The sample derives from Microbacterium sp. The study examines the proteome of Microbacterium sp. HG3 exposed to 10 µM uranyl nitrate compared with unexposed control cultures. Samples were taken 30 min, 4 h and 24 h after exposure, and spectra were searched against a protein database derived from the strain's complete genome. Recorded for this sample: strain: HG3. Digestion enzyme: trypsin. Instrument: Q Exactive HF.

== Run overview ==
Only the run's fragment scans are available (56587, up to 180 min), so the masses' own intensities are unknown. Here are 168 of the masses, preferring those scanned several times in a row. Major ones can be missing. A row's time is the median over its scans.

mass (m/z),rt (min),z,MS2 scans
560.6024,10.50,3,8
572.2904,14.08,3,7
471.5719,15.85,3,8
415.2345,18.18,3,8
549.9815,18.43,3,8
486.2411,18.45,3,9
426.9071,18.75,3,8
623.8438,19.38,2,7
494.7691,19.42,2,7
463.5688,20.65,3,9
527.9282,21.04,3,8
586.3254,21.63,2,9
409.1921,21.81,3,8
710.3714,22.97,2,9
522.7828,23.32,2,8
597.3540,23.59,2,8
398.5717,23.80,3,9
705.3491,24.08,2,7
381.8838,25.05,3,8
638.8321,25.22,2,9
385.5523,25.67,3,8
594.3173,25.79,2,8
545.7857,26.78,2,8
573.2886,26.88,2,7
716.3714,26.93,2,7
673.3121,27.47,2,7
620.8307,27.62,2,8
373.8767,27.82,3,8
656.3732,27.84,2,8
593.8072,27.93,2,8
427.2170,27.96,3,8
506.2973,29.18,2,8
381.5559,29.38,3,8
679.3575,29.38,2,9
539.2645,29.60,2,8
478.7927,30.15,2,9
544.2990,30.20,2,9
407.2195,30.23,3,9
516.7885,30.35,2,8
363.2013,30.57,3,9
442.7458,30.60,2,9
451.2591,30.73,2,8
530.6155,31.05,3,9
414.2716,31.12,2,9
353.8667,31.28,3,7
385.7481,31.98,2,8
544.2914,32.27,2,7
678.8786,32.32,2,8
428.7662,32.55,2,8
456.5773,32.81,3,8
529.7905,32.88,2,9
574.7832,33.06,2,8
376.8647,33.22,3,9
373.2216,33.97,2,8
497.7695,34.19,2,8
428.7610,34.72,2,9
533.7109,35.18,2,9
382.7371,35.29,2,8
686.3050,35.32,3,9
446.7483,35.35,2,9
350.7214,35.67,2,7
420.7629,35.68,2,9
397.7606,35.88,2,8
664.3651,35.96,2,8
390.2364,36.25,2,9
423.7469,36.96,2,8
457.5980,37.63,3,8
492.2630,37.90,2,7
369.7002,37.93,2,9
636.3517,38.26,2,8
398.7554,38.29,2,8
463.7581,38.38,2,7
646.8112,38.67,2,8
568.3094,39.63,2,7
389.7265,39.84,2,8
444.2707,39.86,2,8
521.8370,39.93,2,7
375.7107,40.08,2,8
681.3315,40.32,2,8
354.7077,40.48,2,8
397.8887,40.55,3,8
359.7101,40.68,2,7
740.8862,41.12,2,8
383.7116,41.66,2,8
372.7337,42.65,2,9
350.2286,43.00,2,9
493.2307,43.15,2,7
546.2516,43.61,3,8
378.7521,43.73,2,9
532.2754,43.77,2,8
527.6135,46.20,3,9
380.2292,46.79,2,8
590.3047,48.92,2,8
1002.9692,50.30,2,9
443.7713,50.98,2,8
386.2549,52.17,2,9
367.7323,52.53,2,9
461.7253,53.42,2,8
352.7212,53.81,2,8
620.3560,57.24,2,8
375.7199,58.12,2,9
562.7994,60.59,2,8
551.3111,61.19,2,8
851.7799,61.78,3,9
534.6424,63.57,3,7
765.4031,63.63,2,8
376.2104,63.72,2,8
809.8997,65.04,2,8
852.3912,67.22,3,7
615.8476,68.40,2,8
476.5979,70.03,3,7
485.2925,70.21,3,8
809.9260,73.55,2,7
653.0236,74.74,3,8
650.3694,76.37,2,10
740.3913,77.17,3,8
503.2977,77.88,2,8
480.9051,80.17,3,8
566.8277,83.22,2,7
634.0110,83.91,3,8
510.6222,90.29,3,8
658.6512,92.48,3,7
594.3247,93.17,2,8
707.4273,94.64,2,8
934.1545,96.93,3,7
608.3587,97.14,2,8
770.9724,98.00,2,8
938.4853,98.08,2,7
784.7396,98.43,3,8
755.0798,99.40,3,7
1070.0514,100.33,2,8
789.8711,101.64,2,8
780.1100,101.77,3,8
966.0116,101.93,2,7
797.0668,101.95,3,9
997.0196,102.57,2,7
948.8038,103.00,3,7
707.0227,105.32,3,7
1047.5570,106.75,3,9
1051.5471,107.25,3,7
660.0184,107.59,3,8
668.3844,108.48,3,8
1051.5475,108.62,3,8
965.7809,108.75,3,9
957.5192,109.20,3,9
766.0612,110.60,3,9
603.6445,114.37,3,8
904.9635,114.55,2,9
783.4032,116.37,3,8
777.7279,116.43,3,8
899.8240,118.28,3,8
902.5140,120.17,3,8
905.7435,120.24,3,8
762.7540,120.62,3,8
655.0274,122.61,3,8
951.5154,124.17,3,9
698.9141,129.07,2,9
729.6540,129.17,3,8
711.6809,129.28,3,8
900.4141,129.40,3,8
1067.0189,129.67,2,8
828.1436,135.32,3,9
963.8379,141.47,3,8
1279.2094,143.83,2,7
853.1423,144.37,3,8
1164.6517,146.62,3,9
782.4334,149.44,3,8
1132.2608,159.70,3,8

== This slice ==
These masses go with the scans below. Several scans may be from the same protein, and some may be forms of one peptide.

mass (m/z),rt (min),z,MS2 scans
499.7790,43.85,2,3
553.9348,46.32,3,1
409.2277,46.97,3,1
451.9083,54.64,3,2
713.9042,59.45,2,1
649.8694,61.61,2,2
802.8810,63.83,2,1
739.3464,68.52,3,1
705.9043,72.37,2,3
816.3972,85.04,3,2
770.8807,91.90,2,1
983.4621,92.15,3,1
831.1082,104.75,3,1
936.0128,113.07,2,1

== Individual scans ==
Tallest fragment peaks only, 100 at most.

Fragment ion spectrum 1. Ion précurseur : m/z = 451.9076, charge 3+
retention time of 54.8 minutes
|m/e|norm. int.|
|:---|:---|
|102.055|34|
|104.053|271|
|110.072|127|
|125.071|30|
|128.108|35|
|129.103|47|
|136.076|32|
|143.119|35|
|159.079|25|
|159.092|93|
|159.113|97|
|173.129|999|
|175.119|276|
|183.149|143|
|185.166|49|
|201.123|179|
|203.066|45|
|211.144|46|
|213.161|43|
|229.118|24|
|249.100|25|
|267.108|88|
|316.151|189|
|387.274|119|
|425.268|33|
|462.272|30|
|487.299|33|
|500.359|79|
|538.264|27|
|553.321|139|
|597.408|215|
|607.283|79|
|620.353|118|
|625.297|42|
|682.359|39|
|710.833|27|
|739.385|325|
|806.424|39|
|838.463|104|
Suggested sequence: SLSDLVGEGALHR, secure
Peaks accounted for: imm E 102.055 | imm H 110.072 | a2 173.129 | y1 175.119 | int LV-CO 185.166 | b2 201.123 | int SD 203.066 | int LV 213.161 | int DL 229.118 | int LSD 316.151 | y3 425.268 | y5 553.321 | y6 682.359 | y7 739.385 | y8 838.463
Further peaks fit a co-eluting peptide: HEGTISMPIVIR, 3+, precursor 451.58. Ions: b2 267.108 | y3 387.274 | y4 500.359 | b5 538.264 | y5 597.408 | b6 625.297

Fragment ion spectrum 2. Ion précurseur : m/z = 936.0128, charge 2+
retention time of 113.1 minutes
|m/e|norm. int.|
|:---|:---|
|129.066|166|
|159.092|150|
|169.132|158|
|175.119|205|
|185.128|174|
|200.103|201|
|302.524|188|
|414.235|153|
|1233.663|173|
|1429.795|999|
Suggested sequence: GAALEPVWLNGIGGLTFR, probable
Peaks accounted for: b2 129.066 | imm W 159.092 | y1 175.119 | int AL 185.128 | b3 200.103 | y11 1233.663 | y13 1429.795

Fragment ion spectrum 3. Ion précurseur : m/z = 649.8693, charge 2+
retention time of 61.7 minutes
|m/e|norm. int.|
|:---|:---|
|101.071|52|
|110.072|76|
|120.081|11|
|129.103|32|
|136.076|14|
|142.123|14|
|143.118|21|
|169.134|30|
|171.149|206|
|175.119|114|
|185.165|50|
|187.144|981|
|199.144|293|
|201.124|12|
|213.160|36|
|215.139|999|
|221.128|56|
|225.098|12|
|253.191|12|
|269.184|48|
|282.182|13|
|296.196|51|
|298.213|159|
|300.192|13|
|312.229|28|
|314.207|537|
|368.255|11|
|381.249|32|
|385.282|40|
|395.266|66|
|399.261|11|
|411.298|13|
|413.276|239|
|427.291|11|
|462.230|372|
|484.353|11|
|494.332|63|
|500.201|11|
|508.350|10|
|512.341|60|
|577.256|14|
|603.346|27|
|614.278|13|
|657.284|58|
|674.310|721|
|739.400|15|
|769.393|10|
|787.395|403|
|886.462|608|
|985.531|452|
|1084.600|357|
Suggested sequence: TIVVVIPDTGER, secure
Peaks accounted for: int VV-CO 171.149 | y1 175.119 | int IV-CO 185.165 | a2 187.144 | int VV 199.144 | int IV 213.160 | b2 215.139 | b3-H2O 296.196 | int VVV 298.213 | int IVV 312.229 | b3 314.207 | a4 385.282 | b4-H2O 395.266 | int IVVV 411.298 | b4 413.276 | y4 462.230 | a5 484.353 | b5-H2O 494.332 | int PDTGE 500.201 | b5 512.341 | y5 577.256 | y6-NH3 657.284 | y6 674.310 | y7 787.395 | y8 886.462 | y9 985.531 | y10 1084.600

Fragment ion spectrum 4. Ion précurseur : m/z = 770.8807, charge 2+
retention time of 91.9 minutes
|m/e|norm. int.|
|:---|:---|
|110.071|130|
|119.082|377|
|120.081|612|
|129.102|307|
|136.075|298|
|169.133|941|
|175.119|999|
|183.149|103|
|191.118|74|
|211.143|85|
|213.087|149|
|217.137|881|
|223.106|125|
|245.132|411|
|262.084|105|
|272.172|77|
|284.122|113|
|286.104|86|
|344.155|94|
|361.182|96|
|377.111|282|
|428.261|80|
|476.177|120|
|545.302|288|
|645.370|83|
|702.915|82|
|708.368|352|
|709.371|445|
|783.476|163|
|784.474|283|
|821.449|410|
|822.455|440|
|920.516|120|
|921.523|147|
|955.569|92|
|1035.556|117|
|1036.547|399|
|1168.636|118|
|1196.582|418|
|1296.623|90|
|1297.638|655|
Suggested sequence: LMTC(+57.02)DVLYALADR, secure
From: Beta-lactamase family protein (F6W70_00545, A0AAD3X2K9, Microbacterium maritypicum)
Peaks accounted for: imm Y 136.075 | y1 175.119 | a2 217.137 | b2 245.132 | y3-NH3 344.155 | y3 361.182 | int TC(+57.02)D 377.111 | int TC(+57.02)DV 476.177 | y5 545.302 | y6 708.368 | y7 821.449 | y8 920.516 | y9 1035.556 | y11 1296.623

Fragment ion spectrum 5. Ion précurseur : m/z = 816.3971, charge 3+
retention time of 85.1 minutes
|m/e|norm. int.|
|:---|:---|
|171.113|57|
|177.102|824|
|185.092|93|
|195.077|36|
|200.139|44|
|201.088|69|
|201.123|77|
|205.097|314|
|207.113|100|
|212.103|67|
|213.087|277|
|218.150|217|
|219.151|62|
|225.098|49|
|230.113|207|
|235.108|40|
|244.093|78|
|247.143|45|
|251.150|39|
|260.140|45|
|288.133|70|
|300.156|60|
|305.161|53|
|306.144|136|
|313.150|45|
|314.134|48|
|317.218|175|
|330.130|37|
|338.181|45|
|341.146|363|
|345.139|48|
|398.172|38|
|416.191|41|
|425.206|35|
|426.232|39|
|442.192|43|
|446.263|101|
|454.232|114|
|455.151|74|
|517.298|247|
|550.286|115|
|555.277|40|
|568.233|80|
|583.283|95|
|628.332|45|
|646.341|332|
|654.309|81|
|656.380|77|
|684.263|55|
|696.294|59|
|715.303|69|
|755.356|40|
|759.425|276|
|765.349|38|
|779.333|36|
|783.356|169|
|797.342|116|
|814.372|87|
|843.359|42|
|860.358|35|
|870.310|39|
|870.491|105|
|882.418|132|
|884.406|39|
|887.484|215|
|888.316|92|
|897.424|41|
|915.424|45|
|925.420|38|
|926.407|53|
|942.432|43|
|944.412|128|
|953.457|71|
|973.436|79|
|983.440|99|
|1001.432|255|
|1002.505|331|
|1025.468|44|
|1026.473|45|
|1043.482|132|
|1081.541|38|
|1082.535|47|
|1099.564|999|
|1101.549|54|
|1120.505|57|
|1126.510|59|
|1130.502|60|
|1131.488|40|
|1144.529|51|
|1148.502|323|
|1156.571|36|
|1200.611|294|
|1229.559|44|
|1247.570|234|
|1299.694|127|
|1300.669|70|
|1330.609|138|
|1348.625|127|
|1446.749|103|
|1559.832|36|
Suggested sequence: GFTQDDSHLFVTPDQLEAEVAK, secure
Peaks accounted for: int VA 171.113 | a2 177.102 | int PD-CO 185.092 | y2-H2O 200.139 | int EA 201.088 | y2-NH3 201.123 | b2 205.097 | int TQ-H2O 212.103 | int PD 213.087 | y2 218.150 | int FV-CO 219.151 | int SH 225.098 | int TQ 230.113 | int QD 244.093 | int FV 247.143 | int HL 251.150 | b3-H2O 288.133 | int AEV 300.156 | b3 306.144 | int TPD 314.134 | y3 317.218 | int EAE 330.130 | int SHL 338.181 | int PDQ 341.146 | int TQD 345.139 | b4-H2O 416.191 | int TPDQ 442.192 | y4 446.263 | int PDQL 454.232 | int DDSH 455.151 | y5 517.298 | y10^2 550.286 | y6-H2O 628.332 | y6 646.341 | int PDQLEA 654.309 | y7 759.425 | y8 887.484 | a9 973.436 | b9 1001.432 | y9 1002.505 | y10-NH3 1082.535 | y10 1099.564 | a10 1120.505 | b10 1148.502 | y11 1200.611 | b11-H2O 1229.559 | b11 1247.570 | b12-H2O 1330.609 | b12 1348.625 | y13 1446.749 | y14 1559.832

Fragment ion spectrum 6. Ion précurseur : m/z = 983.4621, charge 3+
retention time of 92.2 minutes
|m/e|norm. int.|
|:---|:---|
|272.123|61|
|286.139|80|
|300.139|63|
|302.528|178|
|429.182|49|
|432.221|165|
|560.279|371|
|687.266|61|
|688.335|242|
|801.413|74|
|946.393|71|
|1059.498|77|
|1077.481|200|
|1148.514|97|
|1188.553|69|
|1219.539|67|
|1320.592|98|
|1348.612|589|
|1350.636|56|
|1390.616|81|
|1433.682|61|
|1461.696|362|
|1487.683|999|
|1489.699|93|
Suggested sequence: EFAREDESIAAEIPAMEEELQGAQER, probable
Peaks accounted for: int AAE 272.123 | int PAM 300.139 | int PAME 429.182 | y3 432.221 | y5 560.279 | int PAMEEE 687.266 | y6 688.335 | y7 801.413 | b8-H2O 946.393 | y9 1059.498 | b9 1077.481 | b10 1148.514 | y10 1188.553 | b11 1219.539 | b12 1348.612 | y12 1390.616 | a13 1433.682 | b13 1461.696 | y13 1487.683

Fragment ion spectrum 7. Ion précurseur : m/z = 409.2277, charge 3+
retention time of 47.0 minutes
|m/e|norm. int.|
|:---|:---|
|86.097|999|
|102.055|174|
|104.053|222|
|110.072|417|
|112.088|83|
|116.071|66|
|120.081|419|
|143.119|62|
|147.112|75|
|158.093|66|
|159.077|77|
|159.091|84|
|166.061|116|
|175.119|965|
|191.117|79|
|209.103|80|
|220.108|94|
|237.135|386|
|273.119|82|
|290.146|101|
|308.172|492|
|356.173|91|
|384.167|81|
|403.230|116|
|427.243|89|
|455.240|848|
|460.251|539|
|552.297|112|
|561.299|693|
Suggested sequence: VHAFPLTGIDR, secure
Peaks accounted for: imm L/I 86.097 | imm H 110.072 | imm R-NH3 112.088 | imm F 120.081 | y1-NH3 158.093 | int TG 159.077 | y1 175.119 | int HA 209.103 | b2 237.135 | y2-NH3 273.119 | y2 290.146 | b3 308.172 | int HAF 356.173 | y3 403.230 | a4 427.243 | b4 455.240 | y4 460.251 | b5 552.297 | y5 561.299

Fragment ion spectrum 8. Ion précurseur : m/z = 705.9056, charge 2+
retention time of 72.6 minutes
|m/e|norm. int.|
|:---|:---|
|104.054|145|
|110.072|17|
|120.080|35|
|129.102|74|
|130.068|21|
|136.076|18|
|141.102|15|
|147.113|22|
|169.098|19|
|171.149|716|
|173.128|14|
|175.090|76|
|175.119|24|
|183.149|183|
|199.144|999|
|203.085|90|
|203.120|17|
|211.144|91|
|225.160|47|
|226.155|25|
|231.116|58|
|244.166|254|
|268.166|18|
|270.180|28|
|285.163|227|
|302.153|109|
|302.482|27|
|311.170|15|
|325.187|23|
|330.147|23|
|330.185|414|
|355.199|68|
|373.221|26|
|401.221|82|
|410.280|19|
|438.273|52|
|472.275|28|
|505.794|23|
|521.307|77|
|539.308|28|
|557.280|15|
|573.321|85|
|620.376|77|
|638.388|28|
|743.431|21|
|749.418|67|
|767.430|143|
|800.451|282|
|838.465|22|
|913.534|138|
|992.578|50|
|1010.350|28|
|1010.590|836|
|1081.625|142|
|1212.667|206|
Suggested sequence: VVMAPLGGLTVEPK, secure
Peaks accounted for: imm M 104.054 | y1-H2O 129.102 | int AP-CO 141.102 | y1 147.113 | int AP 169.098 | a2 171.149 | int MA-CO 175.090 | int PL-CO 183.149 | b2 199.144 | int MA 203.085 | int VM-CO 203.120 | int PL 211.144 | y2-H2O 226.155 | int VM 231.116 | y2 244.166 | int PLG 268.166 | int VMA 302.153 | int PLGG 325.187 | b3 330.185 | y3-H2O 355.199 | b4 401.221 | int PLGGL 438.273 | y4 472.275 | y10^2 505.794 | y5 573.321 | y7 743.431 | y8 800.451 | y9 913.534 | y10-H2O 992.578 | y10 1010.590 | y11 1081.625 | y12 1212.667

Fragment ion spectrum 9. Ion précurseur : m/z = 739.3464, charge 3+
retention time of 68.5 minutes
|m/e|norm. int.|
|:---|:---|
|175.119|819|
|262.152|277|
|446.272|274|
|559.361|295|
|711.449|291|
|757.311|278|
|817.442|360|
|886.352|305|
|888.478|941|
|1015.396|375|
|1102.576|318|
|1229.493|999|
Suggested sequence: RYYGGC(+57.02)EEVDVAEELAISR, secure
Peaks accounted for: y1 175.119 | y2 262.152 | y4 446.272 | y5 559.361 | b6 757.311 | y7 817.442 | b7 886.352 | y8 888.478 | b8 1015.396 | y10 1102.576 | b10 1229.493

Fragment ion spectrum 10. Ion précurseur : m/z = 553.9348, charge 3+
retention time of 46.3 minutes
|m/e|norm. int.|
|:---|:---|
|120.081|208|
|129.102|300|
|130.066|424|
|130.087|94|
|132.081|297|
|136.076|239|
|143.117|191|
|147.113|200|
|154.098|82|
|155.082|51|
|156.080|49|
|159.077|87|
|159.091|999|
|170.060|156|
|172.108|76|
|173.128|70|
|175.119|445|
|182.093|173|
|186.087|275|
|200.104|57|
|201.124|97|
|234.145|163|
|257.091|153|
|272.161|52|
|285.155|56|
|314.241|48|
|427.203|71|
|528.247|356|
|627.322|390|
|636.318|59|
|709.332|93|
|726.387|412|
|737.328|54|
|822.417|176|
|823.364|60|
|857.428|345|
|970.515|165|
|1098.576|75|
Suggested sequence: WSSNSGALMVVTHDR, secure
Peaks accounted for: imm W 159.091 | int VT-CO 173.128 | y1 175.119 | int VT 201.124 | y3 427.203 | y4 528.247 | y5 627.322 | y6 726.387 | y7 857.428 | y8 970.515 | y10 1098.576

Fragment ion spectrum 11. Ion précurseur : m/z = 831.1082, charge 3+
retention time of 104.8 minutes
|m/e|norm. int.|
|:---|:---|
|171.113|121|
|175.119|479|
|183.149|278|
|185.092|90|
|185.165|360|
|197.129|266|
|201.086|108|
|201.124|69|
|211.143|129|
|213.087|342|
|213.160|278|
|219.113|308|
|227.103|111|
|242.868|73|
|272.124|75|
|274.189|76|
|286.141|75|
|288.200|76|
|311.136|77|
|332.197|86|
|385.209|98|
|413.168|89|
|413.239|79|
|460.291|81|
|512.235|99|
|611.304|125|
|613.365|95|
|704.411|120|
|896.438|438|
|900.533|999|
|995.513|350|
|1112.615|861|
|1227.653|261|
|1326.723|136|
Suggested sequence: VLAEAPDAEVVAVDPDPVMLATLR, secure
Peaks accounted for: int VA 171.113 | y1 175.119 | int PD-CO 185.092 | a2 185.165 | int PV 197.129 | int AE 201.086 | int PD 213.087 | b2 213.160 | int AEA 272.124 | int AVD 286.141 | y2 288.200 | int LAEA 385.209 | int EAPD 413.168 | b4 413.239 | y4 460.291 | int PDAEV 512.235 | int PDAEVV 611.304 | y6 704.411 | b9 896.438 | y8 900.533 | b10 995.513 | y10 1112.615 | y11 1227.653 | y12 1326.723

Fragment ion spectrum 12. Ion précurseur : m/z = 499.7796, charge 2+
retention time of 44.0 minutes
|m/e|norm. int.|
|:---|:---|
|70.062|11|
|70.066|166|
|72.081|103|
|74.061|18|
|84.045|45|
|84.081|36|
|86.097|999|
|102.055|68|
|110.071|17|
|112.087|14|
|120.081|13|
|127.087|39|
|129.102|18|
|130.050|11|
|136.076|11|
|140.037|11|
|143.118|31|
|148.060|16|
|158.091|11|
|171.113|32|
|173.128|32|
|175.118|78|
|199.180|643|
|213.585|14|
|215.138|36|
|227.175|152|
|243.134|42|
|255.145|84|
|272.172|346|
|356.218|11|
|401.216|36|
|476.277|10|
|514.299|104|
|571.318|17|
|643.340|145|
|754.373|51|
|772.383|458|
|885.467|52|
Suggested sequence: LIEELEPR, secure
From: D-2-hydroxyacid dehydrogenase (NMQ05_06105, A0ACD4B9U5, Microbacterium maritypicum)
Peaks accounted for: imm P 70.066 | imm E-H2O 84.045 | imm L/I 86.097 | imm E 102.055 | imm R-NH3 112.087 | y1-NH3 158.091 | y1 175.118 | a2 199.180 | int IE-CO 215.138 | b2 227.175 | int IE 243.134 | y2-NH3 255.145 | y2 272.172 | b3 356.218 | y3 401.216 | y4 514.299 | y5 643.340 | y6-H2O 754.373 | y6 772.383 | y7 885.467

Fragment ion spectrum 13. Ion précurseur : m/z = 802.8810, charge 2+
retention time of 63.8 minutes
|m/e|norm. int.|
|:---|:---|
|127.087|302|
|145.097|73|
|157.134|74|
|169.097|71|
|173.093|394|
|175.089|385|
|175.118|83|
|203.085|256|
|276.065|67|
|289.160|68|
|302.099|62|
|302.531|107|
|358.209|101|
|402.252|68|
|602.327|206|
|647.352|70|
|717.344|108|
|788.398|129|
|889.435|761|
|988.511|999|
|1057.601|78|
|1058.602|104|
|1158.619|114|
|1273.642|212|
Suggested sequence: AMEDGIVTADEALGGR, secure
Peaks accounted for: int TA-CO 145.097 | int TA 173.093 | a2 175.089 | y1 175.118 | b2 203.085 | y3 289.160 | int EDG 302.099 | y4 402.252 | y6 602.327 | y7 717.344 | y8 788.398 | y9 889.435 | y10 988.511 | y12 1158.619 | y13 1273.642

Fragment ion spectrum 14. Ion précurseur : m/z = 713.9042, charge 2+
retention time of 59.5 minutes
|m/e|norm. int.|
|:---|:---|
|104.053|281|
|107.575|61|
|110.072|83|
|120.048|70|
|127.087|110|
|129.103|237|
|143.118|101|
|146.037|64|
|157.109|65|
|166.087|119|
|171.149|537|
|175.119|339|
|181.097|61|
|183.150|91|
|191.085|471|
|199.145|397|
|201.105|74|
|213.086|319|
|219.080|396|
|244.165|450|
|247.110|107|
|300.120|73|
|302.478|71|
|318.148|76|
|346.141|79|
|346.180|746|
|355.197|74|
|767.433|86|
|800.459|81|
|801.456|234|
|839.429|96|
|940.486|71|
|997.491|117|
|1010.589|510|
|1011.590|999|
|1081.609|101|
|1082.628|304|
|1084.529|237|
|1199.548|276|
Relative to scan 8, the neutral mass is about 16.00 Da heavier. The peaks in common include scan 8's b2, y2, y8 and y10. Shifted by that mass: scan 8's b3 to 346.180.
Suggested sequence: VVM(+15.99)APLGGLTVEPK, probable
Peaks accounted for: imm M 104.053 | y1-H2O 129.103 | a2 171.149 | b2 199.145 | y2 244.165 | int VM(+15.99)A 318.148 | b3 346.180 | y3-H2O 355.197 | y8 800.459 | y10 1010.589

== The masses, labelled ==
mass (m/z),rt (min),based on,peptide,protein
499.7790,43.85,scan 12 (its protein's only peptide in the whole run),LIEELEPR,D-2-hydroxyacid dehydrogenase (A0ACD4B9U5) (rests on one peptide)
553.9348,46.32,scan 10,WSSNSGALMVVTHDR,-
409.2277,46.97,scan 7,VHAFPLTGIDR,-
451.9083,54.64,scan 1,SLSDLVGEGALHR,-
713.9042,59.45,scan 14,VVM(+15.99)APLGGLTVEPK,-
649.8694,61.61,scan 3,TIVVVIPDTGER,-
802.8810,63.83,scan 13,AMEDGIVTADEALGGR,-
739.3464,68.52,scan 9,RYYGGC(+57.02)EEVDVAEELAISR,-
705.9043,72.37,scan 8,VVMAPLGGLTVEPK,-
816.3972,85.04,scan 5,GFTQDDSHLFVTPDQLEAEVAK,-
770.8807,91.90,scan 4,LMTC(+57.02)DVLYALADR,Beta-lactamase family protein (A0AAD3X2K9)
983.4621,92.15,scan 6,EFAREDESIAAEIPAMEEELQGAQER,-
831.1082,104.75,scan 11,VLAEAPDAEVVAVDPDPVMLATLR,-
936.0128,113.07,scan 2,GAALEPVWLNGIGGLTFR,-